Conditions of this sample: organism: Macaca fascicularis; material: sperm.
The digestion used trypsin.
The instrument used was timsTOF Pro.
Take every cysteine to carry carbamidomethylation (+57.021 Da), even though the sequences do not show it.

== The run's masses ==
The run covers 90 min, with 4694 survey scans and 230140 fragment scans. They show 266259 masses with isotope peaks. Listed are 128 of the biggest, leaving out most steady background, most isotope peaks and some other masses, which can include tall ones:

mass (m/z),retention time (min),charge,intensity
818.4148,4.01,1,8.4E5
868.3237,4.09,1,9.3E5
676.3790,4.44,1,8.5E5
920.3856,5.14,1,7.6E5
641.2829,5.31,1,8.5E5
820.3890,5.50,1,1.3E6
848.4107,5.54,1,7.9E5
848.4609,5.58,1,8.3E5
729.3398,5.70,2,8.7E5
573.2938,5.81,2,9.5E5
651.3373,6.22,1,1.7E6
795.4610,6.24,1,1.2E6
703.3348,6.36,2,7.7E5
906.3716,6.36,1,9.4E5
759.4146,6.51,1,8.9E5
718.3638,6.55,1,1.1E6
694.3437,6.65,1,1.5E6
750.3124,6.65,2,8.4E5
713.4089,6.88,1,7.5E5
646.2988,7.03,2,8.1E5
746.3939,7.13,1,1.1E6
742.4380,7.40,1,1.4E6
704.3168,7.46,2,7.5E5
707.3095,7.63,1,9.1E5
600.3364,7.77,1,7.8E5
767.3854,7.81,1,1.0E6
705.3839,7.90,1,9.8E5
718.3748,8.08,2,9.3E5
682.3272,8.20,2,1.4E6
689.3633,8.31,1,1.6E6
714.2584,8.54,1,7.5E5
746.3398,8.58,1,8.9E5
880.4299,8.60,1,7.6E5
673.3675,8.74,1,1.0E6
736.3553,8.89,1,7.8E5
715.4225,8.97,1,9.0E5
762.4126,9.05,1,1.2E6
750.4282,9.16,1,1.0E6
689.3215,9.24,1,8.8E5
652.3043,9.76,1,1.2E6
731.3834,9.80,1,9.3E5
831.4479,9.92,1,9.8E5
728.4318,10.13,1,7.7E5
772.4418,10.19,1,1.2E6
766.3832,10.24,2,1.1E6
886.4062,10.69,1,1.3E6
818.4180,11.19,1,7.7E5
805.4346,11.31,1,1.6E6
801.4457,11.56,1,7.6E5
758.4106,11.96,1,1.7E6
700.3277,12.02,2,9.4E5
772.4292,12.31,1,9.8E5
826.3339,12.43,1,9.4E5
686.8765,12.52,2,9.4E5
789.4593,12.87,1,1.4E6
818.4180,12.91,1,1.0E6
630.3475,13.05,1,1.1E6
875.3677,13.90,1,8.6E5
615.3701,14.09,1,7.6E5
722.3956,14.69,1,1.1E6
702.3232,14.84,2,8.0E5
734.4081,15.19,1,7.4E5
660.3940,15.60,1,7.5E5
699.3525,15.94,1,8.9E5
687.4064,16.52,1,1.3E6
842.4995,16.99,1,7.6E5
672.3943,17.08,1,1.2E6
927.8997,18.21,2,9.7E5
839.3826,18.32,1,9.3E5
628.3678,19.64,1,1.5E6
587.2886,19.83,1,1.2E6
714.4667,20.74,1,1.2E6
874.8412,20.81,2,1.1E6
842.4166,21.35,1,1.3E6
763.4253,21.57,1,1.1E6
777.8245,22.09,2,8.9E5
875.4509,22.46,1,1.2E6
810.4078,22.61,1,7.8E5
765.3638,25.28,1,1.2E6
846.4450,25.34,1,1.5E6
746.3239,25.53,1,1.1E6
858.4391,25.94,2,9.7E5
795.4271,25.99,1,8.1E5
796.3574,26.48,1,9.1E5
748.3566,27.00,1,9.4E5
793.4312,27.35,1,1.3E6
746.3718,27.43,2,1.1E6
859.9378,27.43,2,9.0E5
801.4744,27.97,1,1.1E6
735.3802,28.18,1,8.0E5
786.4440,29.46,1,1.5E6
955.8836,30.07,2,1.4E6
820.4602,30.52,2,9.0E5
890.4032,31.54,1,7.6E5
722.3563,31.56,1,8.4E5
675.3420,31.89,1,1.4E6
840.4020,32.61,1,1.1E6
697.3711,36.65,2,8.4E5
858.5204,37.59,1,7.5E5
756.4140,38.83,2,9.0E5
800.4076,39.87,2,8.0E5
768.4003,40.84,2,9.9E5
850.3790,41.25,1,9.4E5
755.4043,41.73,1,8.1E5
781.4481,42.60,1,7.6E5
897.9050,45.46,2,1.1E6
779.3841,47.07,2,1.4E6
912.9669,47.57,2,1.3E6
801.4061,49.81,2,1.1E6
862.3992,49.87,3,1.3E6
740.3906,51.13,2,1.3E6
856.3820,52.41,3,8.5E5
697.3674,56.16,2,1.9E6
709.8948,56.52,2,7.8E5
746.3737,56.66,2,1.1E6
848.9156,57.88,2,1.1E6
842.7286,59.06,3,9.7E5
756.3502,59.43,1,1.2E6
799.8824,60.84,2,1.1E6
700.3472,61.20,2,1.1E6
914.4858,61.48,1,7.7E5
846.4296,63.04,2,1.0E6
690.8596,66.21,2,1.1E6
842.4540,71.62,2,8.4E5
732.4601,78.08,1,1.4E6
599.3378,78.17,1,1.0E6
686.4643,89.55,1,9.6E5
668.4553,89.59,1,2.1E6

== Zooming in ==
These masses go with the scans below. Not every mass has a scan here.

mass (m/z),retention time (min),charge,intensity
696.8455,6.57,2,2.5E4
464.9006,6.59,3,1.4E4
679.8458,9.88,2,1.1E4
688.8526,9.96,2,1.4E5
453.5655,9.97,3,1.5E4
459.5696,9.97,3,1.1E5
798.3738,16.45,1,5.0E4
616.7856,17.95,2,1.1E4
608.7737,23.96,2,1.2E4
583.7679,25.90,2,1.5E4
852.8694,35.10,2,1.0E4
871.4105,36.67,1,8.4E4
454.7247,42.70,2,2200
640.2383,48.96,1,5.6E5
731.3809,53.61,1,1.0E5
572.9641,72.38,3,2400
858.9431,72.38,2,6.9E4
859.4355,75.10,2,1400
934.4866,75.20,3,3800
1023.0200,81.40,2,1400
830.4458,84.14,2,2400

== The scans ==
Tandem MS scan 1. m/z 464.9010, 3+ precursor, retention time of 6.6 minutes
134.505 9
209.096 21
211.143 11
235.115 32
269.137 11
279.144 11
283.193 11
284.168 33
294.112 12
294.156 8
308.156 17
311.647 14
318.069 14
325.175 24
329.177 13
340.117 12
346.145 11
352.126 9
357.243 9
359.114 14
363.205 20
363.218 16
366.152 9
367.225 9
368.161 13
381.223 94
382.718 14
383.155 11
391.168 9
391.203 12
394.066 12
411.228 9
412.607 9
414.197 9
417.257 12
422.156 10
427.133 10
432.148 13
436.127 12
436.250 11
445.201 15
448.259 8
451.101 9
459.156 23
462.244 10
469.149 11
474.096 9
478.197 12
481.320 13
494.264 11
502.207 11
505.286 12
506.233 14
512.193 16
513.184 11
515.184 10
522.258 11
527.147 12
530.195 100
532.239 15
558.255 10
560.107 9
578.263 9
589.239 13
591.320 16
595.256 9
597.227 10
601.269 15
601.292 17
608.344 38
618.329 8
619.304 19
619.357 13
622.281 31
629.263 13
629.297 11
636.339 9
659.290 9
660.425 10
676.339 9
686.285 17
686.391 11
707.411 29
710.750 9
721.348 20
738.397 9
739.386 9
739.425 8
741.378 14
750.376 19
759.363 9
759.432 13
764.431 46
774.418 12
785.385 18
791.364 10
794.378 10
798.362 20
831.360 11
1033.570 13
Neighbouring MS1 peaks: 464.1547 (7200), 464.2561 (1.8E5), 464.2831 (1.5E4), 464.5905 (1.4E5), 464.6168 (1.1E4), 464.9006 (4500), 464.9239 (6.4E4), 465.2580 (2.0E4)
Possible identities:
1. AHSSM(ox)VGVNLPHK, near certain
Annotation:
| m/z | ion |
|---|---|
| 284.168 | y2 |
| 381.223 | y3 |
| 382.718 | y7(2+) |
| 530.195 | b5 |
| 591.320 | y5-NH3 |
| 601.269 | a6 |
| 608.344 | y5 |
| 629.263 | b6 |
| 686.285 | b7 |
| 707.411 | y6 |
| 764.431 | y7 |
| 1033.570 | y10-CH4SO |

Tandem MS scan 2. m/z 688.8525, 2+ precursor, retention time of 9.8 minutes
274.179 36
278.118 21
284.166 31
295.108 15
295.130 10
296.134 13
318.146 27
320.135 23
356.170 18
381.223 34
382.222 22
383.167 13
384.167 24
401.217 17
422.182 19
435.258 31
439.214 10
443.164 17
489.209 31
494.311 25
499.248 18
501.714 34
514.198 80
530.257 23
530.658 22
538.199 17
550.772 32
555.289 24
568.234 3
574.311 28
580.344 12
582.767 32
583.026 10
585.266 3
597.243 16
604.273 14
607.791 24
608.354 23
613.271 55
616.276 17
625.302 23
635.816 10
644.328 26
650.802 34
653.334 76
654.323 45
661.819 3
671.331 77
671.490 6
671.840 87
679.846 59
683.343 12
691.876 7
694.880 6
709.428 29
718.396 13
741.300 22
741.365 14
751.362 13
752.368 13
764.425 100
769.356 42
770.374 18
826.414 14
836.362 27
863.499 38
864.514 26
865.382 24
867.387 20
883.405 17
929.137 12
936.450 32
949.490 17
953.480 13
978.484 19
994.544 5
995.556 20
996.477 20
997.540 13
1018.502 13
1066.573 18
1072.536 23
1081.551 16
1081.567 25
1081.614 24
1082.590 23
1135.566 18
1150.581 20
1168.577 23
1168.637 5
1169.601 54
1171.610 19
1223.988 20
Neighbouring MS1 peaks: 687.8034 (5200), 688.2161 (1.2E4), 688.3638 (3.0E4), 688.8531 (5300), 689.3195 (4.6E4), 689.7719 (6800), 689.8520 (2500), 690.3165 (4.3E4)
Against scan 1, this peptide measures about 15.99 Da lighter. Recurring here: scan 1's y2, y3, y5 and y7. Shifted by that mass: scan 1's b5 to 514.198, b6 to 613.271.
Possible identities:
1. AHSSMVGVNLPHK, near certain
Annotation:
| m/z | ion |
|---|---|
| 278.118 | b3-H2O |
| 284.166 | y2 |
| 296.134 | b3 |
| 318.146 | internal SMV |
| 381.223 | y3 |
| 383.167 | b4 |
| 494.311 | y4 |
| 514.198 | b5 |
| 608.354 | y5 |
| 613.271 | b6 |
| 644.328 | y12-H2O(2+) |
| 653.334 | y12(2+) |
| 679.846 | precursor-H2O(2+) |
| 741.365 | a8 |
| 751.362 | b8-H2O |
| 764.425 | y7 |
| 769.356 | b8 |
| 863.499 | y8 |
| 865.382 | b9-H2O |
| 883.405 | b9 |
| 978.484 | b10-H2O |
| 994.544 | y9 |
| 996.477 | b10 |
| 1081.567 | y10 |
| 1150.581 | y11-H2O |
| 1168.637 | y11 |

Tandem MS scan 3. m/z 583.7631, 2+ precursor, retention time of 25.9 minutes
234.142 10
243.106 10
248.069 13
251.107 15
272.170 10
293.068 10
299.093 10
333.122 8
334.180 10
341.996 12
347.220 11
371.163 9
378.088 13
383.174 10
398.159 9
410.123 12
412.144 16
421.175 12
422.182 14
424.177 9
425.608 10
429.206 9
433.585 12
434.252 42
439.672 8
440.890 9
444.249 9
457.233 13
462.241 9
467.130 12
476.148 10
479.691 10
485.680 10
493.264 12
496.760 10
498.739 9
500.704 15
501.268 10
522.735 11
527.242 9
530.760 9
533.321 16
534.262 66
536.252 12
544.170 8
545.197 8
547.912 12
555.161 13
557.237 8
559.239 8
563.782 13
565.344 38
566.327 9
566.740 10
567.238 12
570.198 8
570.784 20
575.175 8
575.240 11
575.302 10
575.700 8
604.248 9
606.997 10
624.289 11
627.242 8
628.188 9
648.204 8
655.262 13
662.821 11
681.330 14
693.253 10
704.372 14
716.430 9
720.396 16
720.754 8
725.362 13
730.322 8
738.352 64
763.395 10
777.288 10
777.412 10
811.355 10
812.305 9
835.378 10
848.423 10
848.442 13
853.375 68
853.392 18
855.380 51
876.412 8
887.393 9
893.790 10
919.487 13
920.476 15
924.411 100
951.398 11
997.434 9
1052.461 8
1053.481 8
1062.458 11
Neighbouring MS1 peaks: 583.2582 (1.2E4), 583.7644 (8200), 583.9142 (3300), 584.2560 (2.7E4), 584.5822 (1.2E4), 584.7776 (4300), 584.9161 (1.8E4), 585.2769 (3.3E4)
Possible identities:
1. NQADGFLMDR, near certain
Annotation:
| m/z | ion |
|---|---|
| 243.106 | b2 |
| 412.144 | b4-NH3 |
| 534.262 | y4 |
| 575.240 | precursor-NH3(2+) |
| 681.330 | y5 |
| 738.352 | y6 |
| 853.375 | y7 |
| 924.411 | y8 |
| 1052.461 | y9 |

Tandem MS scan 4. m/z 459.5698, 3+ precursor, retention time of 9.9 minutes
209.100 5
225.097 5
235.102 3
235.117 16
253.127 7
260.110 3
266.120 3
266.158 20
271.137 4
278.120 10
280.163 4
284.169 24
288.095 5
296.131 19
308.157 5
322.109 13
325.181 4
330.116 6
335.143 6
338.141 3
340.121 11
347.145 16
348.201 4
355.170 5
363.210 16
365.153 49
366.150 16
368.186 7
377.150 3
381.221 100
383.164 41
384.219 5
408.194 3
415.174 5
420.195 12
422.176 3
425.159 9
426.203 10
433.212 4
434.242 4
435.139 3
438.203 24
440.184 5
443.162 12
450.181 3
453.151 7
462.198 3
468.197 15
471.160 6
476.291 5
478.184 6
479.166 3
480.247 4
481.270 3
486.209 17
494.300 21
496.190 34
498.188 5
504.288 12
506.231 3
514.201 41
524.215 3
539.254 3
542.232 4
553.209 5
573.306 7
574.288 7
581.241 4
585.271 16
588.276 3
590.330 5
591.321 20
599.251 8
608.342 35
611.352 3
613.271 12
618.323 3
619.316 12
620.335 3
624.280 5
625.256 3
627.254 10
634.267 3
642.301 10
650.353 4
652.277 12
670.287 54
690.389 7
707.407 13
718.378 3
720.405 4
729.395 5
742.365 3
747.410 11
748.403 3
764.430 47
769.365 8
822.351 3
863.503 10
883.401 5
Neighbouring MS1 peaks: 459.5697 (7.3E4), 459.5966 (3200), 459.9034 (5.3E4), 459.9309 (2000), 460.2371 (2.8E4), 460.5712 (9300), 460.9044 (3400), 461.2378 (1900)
Same neutral mass as scan 2, in a different charge state and at about the same time. The peaks in common include scan 2's b8, b9, y2, y3, y4, y5, y7 and y8.
Possible identities:
1. AHSSMVGVNLPHK, near certain
Annotation:
| m/z | ion |
|---|---|
| 209.100 | b2 |
| 225.097 | internal HS |
| 235.117 | internal PH |
| 266.158 | y2-H2O |
| 271.137 | internal GVN |
| 278.120 | b3-H2O |
| 284.169 | y2 |
| 296.131 | b3 |
| 325.181 | internal NLP |
| 348.201 | internal LPH |
| 355.170 | a4 |
| 363.210 | y3-H2O |
| 365.153 | b4-H2O |
| 381.221 | y3 |
| 383.164 | b4 |
| 384.219 | internal GVNL |
| 443.162 | internal HSSM |
| 476.291 | y4-H2O |
| 486.209 | a5 |
| 494.300 | y4 |
| 496.190 | b5-H2O |
| 514.201 | b5 |
| 585.271 | a6 |
| 591.321 | y5-NH3 |
| 608.342 | y5 |
| 613.271 | b6 |
| 652.277 | b7-H2O |
| 670.287 | b7 |
| 690.389 | y6-NH3 |
| 707.407 | y6 |
| 747.410 | y7-NH3 |
| 764.430 | y7 |
| 769.365 | b8 |
| 863.503 | y8 |
| 883.401 | b9 |

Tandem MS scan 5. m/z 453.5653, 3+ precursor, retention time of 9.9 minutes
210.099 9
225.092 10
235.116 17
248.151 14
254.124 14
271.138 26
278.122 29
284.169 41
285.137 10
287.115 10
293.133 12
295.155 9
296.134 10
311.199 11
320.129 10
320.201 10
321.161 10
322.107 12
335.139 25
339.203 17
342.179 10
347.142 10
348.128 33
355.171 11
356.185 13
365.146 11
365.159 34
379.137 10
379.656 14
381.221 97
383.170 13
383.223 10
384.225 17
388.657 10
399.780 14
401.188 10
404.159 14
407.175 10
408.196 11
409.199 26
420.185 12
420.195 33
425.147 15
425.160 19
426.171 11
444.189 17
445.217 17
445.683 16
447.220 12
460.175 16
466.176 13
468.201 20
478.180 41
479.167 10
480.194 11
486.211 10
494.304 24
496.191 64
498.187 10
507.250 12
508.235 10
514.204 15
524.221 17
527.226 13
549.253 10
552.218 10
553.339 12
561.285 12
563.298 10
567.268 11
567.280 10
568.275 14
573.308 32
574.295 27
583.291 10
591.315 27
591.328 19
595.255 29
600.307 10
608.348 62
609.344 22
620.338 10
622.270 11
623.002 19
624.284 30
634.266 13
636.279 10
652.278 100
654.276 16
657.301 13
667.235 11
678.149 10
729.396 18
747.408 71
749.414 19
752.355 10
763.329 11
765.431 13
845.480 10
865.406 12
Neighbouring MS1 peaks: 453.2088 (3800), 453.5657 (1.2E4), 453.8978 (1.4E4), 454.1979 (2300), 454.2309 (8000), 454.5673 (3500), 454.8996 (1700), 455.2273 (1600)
Possible identities: no reliable match

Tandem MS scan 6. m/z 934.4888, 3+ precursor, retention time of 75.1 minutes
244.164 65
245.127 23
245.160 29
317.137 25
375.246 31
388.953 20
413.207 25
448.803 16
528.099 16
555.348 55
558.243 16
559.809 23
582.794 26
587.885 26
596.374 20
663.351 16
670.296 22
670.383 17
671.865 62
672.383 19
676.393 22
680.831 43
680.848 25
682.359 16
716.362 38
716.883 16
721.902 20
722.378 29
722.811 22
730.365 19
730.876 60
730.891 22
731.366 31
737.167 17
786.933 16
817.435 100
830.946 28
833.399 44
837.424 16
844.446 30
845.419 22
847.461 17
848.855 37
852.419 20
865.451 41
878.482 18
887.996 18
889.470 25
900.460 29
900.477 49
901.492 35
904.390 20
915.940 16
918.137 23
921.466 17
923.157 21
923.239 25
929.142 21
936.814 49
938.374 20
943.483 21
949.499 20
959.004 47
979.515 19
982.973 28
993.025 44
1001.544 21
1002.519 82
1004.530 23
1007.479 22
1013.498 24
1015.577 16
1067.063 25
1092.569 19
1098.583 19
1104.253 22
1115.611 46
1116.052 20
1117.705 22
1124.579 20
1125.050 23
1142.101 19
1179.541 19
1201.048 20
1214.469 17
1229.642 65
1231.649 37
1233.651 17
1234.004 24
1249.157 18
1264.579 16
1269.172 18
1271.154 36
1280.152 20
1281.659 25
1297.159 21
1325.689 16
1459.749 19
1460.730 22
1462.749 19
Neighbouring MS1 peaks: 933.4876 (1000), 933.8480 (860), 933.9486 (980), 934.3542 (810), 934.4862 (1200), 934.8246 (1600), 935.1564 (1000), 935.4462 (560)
Possible identities: none found

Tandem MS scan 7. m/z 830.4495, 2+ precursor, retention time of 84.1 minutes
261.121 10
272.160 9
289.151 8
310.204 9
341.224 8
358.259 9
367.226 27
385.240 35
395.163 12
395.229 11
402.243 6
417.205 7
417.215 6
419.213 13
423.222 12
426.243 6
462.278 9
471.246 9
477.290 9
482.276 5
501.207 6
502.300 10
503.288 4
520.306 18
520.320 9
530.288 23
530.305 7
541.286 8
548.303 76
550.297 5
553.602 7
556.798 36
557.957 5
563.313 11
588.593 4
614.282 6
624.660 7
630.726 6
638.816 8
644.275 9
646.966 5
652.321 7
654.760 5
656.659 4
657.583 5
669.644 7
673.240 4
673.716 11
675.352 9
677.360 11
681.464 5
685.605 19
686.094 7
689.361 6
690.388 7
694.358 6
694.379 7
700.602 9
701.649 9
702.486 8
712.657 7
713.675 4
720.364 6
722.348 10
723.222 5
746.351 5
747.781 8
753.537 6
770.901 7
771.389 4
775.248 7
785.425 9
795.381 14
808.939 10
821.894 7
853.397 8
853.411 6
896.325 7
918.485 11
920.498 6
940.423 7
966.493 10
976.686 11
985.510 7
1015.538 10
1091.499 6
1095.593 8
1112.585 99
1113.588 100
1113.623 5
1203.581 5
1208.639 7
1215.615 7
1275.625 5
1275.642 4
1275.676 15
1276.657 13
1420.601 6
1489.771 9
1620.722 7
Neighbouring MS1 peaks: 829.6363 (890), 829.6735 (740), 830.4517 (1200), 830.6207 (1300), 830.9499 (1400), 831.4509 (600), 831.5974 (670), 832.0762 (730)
Possible identities:
1. GLTLYPPDILDAMLK, near certain
Annotation:
| m/z | ion |
|---|---|
| 272.160 | b3 |
| 367.226 | b4-H2O |
| 385.240 | b4 |
| 402.243 | y7(2+) |
| 423.222 | internal PPDI |
| 462.278 | y4 |
| 520.306 | a5 |
| 530.305 | b5-H2O |
| 548.303 | b5 |
| 556.798 | y10(2+) |
| 690.388 | y6 |
| 918.485 | y8 |
| 1015.538 | y9 |
| 1095.593 | y10-NH3 |
| 1112.585 | y10 |
| 1113.588 | y10 M+1 |
| 1275.676 | y11 |
| 1489.771 | y13 |

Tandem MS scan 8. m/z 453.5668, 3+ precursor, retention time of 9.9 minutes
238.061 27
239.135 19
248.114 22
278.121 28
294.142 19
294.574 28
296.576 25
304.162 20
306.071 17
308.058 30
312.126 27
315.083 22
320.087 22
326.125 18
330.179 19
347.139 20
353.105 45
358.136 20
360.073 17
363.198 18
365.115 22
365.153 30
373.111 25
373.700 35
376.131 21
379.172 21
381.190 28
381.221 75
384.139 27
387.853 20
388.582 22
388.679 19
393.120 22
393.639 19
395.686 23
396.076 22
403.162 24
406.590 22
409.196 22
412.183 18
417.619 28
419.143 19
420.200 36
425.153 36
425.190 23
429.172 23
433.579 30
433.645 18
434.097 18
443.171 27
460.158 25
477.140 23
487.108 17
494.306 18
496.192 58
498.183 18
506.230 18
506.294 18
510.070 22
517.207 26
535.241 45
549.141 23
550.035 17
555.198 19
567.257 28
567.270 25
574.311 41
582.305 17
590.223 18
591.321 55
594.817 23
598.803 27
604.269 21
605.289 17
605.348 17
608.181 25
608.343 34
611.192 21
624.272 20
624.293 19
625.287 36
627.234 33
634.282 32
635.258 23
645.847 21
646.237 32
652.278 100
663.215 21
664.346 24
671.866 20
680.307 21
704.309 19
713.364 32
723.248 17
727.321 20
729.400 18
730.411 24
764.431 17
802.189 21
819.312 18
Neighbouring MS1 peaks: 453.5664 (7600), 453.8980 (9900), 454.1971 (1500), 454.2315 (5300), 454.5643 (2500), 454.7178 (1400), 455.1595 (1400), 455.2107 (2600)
Possible identities:
1. AHS(-h2o)SMVGVNLPHK, toss-up
2. AHSS(-h2o)MVGVNLPHK, toss-up
The peaks do not settle the modification site.
Annotation (top candidate):
| m/z | ion |
|---|---|
| 278.121 | b3 |
| 347.139 | b4-H2O |
| 365.153 | b4 |
| 381.221 | y3 |
| 494.306 | y4 |
| 496.192 | b5 |
| 591.321 | y5-NH3 |
| 608.343 | y5 |
| 652.278 | b7 |
| 764.431 | y7 |

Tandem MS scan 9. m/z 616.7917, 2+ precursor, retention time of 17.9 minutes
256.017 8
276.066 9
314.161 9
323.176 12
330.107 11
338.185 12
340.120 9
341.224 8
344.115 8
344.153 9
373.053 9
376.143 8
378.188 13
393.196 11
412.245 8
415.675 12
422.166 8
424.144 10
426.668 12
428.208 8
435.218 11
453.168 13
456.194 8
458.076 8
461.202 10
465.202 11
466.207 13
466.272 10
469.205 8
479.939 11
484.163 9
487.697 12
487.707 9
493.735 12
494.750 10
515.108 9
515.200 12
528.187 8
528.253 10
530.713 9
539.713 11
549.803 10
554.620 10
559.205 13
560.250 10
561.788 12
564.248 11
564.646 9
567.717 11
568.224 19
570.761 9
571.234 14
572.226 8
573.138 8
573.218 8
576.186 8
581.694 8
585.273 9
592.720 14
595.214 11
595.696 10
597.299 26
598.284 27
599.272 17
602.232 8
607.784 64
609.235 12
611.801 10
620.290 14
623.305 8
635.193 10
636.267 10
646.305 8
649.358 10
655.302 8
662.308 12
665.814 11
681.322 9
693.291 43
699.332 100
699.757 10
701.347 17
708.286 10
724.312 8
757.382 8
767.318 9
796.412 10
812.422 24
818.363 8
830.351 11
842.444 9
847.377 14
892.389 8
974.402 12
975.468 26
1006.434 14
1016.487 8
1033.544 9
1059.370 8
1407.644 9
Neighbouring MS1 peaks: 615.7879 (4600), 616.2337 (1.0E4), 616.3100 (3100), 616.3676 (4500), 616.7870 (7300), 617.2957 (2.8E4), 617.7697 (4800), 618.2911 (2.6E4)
Possible identities:
1. QEYITQEGHK, toss-up
Annotation:
| m/z | ion |
|---|---|
| 598.284 | y5 |
| 607.784 | precursor-H2O(2+) |
| 681.322 | y6-H2O |
| 699.332 | y6 |
| 812.422 | y7 |
| 892.389 | b7 |

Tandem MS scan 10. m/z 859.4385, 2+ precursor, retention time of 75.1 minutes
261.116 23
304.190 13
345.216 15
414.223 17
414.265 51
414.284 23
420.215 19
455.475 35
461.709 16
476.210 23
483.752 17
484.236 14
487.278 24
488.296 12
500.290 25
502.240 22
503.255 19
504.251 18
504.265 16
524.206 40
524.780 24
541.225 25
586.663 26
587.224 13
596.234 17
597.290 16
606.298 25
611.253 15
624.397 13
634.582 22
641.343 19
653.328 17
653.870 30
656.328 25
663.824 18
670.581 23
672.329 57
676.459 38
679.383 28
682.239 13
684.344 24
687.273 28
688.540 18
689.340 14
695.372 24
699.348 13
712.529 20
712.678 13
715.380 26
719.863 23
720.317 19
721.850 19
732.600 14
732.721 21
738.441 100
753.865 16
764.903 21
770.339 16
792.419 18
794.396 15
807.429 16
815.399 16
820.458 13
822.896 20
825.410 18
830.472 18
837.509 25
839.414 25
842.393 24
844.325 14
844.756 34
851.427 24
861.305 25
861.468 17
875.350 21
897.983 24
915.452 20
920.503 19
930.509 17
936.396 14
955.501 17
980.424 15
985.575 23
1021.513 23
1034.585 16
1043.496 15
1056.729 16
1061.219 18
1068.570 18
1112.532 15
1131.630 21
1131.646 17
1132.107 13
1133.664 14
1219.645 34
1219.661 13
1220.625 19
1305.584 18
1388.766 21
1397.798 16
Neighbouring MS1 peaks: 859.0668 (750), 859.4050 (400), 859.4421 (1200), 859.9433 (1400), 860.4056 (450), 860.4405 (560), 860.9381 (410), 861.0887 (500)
Possible identities:
1. ENDN(deam)LFFVNPIPLGK, toss-up
2. EN(deam)DNLFFVNPIPLGK, long shot
The peaks do not settle the modification site.
Annotation (top candidate):
| m/z | ion |
|---|---|
| 414.265 | y4 |
| 587.224 | b5 |
| 624.397 | y6 |
| 738.441 | y7 |
| 837.509 | y8 |
| 980.424 | b8 |
| 1131.646 | y10 |

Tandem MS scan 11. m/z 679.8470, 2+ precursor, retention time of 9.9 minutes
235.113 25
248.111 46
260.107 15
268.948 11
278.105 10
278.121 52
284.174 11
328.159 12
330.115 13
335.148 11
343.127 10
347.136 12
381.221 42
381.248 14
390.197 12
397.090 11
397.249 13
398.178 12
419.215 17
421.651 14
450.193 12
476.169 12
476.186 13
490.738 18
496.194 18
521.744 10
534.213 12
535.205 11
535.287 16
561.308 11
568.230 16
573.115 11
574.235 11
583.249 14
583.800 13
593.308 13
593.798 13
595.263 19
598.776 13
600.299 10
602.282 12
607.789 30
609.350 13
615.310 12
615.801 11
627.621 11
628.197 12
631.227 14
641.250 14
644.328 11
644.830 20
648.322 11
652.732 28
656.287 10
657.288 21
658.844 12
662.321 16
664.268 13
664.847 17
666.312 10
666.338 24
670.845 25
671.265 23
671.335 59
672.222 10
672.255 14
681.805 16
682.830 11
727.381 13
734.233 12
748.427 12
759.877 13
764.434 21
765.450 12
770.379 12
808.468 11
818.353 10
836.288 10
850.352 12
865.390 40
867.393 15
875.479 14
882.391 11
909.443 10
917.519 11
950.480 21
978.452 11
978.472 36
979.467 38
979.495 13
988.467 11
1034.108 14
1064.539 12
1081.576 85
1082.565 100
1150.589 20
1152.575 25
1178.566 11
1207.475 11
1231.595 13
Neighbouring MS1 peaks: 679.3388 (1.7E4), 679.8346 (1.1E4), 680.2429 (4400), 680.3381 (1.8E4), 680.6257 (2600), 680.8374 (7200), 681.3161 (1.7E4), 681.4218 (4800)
Relative to scan 4, this peptide measures about 18.01 Da lighter. Recurring here: that scan's y2, y3 and y7. Shifted by that mass: that scan's b3 to 278.121, b5 to 496.194, b6 to 595.263, b9 to 865.390.
Possible identities:
1. AHS(-h2o)SMVGVNLPHK, very likely
Annotation:
| m/z | ion |
|---|---|
| 260.107 | b3-H2O |
| 278.121 | b3 |
| 284.174 | y2 |
| 347.136 | b4-H2O |
| 381.221 | y3 |
| 496.194 | b5 |
| 595.263 | b6 |
| 644.328 | y12(2+) |
| 670.845 | precursor-H2O(2+) |
| 671.335 | precursor-NH3(2+) |
| 764.434 | y7 |
| 865.390 | b9 |
| 950.480 | a10 |
| 978.472 | b10 |
| 979.467 | b10 M+1 |
| 1064.539 | y10-NH3 |
| 1081.576 | y10 |
| 1150.589 | y11 |

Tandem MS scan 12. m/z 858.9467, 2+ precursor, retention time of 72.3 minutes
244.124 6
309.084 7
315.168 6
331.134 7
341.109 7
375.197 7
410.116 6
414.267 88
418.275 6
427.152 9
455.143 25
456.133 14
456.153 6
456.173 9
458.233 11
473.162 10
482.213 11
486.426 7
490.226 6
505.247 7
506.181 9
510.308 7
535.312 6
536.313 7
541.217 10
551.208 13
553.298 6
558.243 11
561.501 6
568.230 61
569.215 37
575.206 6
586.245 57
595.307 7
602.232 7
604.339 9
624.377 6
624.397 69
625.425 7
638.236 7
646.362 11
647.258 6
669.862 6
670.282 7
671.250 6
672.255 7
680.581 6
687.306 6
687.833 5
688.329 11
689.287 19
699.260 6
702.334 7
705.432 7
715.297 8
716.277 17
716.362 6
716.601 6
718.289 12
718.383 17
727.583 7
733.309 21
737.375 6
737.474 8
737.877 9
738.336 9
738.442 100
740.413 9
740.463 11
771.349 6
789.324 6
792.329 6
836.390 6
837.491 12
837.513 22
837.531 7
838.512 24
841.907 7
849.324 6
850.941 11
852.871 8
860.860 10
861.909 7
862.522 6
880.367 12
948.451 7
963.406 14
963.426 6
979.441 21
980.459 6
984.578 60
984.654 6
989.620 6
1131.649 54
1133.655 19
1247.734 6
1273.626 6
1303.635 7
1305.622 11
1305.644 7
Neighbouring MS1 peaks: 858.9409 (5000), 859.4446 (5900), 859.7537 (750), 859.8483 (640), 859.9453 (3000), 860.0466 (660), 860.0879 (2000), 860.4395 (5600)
Possible identities:
1. ENDNLFFVNPIPLGK, near certain
Annotation:
| m/z | ion |
|---|---|
| 341.109 | b3-H2O |
| 375.197 | internal NLF |
| 414.267 | y4 |
| 455.143 | b4-H2O |
| 456.133 | b4-NH3 |
| 458.233 | internal FVNP |
| 473.162 | b4 |
| 490.226 | internal DNLF |
| 558.243 | a5 |
| 568.230 | b5-H2O |
| 569.215 | b5-NH3 |
| 586.245 | b5 |
| 624.397 | y6 |
| 715.297 | b6-H2O |
| 716.277 | b6-NH3 |
| 733.309 | b6 |
| 738.442 | y7 |
| 837.513 | y8 |
| 880.367 | b7 |
| 979.441 | b8 |
| 984.578 | y9 |
| 1131.649 | y10 |
| 1303.635 | b11 |

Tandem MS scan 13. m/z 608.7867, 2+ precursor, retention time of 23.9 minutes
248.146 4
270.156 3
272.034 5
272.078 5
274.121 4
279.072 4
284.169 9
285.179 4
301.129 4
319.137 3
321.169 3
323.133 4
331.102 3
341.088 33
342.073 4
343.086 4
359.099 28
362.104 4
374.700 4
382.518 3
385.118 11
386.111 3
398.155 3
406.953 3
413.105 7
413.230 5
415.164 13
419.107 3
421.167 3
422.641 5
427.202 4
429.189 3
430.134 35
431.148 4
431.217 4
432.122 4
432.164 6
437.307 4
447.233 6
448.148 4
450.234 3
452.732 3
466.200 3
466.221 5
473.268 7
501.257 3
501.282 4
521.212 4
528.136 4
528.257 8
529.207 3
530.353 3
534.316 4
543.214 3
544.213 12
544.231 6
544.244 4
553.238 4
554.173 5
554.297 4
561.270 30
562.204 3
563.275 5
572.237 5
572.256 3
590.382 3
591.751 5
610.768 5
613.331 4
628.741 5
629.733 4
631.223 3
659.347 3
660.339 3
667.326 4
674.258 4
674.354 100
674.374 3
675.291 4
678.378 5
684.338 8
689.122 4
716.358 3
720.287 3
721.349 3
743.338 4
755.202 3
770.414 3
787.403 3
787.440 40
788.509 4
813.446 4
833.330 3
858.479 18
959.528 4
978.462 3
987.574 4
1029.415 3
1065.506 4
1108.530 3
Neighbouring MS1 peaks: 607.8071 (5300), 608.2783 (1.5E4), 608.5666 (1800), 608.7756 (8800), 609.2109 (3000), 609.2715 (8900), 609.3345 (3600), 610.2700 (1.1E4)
Possible identities:
1. CSQ(-nh3)AIINYHK, likely
Annotation:
| m/z | ion |
|---|---|
| 284.169 | y2 |
| 301.129 | internal YH |
| 331.102 | a3 |
| 341.088 | b3-H2O |
| 342.073 | b3-NH3 |
| 359.099 | b3 |
| 413.105 | b4-NH3 |
| 430.134 | b4 |
| 447.233 | y3 |
| 543.214 | b5 |
| 544.244 | y4-NH3 |
| 561.270 | y4 |
| 674.354 | y5 |
| 770.414 | y6-NH3 |
| 787.440 | y6 |
| 858.479 | y7 |

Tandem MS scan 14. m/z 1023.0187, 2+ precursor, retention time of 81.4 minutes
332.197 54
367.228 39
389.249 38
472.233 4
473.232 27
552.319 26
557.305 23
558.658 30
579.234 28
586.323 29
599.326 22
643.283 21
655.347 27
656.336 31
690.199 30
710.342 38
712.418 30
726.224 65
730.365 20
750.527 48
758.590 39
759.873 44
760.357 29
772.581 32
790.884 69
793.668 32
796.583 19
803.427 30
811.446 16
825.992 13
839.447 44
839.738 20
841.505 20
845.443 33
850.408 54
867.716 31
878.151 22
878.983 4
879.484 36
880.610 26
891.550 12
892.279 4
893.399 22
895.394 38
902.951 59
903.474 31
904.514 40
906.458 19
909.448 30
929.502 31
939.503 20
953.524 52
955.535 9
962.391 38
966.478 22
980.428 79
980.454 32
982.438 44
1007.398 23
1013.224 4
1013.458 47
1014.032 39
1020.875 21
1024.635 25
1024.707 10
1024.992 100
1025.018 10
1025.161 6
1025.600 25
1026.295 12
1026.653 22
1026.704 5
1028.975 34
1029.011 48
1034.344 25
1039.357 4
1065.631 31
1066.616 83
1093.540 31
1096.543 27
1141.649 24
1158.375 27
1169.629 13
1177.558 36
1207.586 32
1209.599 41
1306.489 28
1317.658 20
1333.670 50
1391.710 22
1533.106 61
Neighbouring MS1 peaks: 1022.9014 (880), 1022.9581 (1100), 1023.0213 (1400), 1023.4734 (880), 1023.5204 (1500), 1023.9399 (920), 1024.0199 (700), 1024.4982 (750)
Possible identities:
1. LQN(deam)GLQALLISDLSNMEGK, long shot
2. LQNGLQ(deam)ALLISDLSNMEGK, long shot
The peaks do not settle the modification site.
Annotation (top candidate):
| m/z | ion |
|---|---|
| 655.347 | b6 |
| 760.357 | y7-H2O |
| 839.447 | b8 |
| 893.399 | y8 |
| 966.478 | y18(2+) |
| 980.428 | y9 |
| 1014.032 | precursor-H2O(2+) |
| 1065.631 | b10 |
| 1093.540 | y10 |

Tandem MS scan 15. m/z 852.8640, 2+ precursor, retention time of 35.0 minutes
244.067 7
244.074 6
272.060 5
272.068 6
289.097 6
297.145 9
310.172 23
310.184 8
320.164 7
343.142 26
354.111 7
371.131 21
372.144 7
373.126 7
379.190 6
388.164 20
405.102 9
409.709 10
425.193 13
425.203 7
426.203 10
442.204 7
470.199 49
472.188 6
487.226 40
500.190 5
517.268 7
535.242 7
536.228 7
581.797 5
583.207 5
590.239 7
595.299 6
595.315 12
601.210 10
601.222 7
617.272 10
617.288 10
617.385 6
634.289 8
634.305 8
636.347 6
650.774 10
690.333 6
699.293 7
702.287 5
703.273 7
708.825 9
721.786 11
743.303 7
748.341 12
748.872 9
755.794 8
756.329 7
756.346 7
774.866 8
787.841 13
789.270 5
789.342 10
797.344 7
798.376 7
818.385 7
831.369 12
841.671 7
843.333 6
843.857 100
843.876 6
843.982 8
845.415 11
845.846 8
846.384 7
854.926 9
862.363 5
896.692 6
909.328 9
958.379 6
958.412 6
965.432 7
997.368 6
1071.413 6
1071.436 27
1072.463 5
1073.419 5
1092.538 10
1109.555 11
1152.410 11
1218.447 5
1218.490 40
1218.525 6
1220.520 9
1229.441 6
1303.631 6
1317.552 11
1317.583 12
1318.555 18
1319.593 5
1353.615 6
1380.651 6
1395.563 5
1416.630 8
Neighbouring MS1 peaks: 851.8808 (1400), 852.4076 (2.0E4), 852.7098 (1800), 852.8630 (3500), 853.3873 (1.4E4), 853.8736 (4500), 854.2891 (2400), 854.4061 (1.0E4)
Possible identities:
1. QCVVFNCSDGLDYK, near certain
Annotation:
| m/z | ion |
|---|---|
| 272.068 | b2-NH3 |
| 289.097 | b2 |
| 310.172 | y2 |
| 388.164 | b3 |
| 425.203 | y3 |
| 470.199 | b4-NH3 |
| 487.226 | b4 |
| 536.228 | y9(2+) |
| 595.315 | y5 |
| 617.272 | b5-NH3 |
| 634.305 | b5 |
| 650.774 | y11-NH3(2+) |
| 708.825 | y12(2+) |
| 748.341 | b6 |
| 843.857 | precursor-H2O(2+) |
| 1071.436 | y9 |
| 1218.525 | y10 |
| 1317.583 | y11 |
| 1395.563 | b12 |
| 1416.630 | y12 |

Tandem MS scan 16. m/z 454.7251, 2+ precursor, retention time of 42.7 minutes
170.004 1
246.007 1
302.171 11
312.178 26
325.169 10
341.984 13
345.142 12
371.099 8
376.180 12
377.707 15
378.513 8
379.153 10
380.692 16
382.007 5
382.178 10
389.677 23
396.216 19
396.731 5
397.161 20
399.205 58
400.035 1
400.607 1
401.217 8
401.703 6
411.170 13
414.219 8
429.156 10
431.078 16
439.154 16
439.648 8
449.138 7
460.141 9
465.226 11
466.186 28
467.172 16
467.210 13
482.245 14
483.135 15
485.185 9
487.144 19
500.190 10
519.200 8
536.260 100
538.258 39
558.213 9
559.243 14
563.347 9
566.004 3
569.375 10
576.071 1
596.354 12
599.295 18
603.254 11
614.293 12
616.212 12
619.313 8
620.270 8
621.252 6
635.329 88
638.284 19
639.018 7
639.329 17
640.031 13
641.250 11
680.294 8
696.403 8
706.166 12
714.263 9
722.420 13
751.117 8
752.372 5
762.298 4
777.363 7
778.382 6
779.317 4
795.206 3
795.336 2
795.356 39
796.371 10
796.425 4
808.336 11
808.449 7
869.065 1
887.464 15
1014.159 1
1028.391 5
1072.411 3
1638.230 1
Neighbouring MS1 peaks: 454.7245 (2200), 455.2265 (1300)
Possible identities:
1. LCVHSHR, near certain
Annotation:
| m/z | ion |
|---|---|
| 312.178 | y2 |
| 382.178 | y3-NH3 |
| 397.161 | internal CVH |
| 399.205 | y3 |
| 536.260 | y4 |
| 635.329 | y5 |
| 795.356 | y6 |

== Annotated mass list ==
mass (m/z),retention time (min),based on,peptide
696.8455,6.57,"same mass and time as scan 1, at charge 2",AHSSM(ox)VGVNLPHK
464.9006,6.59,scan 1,AHSSM(ox)VGVNLPHK
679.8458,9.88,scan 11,AHS(-h2o)SMVGVNLPHK
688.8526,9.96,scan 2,AHSSMVGVNLPHK
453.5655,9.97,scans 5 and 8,AHS(-h2o)SMVGVNLPHK (site uncertain)
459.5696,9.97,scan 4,AHSSMVGVNLPHK
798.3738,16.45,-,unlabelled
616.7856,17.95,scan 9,QEYITQEGHK (only a guess)
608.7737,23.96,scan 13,CSQ(-nh3)AIINYHK (uncertain)
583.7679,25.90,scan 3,NQADGFLMDR
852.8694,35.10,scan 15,QCVVFNCSDGLDYK
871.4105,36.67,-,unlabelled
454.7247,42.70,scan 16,LCVHSHR
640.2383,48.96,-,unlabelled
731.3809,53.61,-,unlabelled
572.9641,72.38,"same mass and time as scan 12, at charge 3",ENDNLFFVNPIPLGK
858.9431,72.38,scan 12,ENDNLFFVNPIPLGK
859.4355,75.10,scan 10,ENDN(deam)LFFVNPIPLGK (only a guess)
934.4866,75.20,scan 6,unlabelled
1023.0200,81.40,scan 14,LQN(deam)GLQALLISDLSNMEGK (only a guess)
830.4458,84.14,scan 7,GLTLYPPDILDAMLK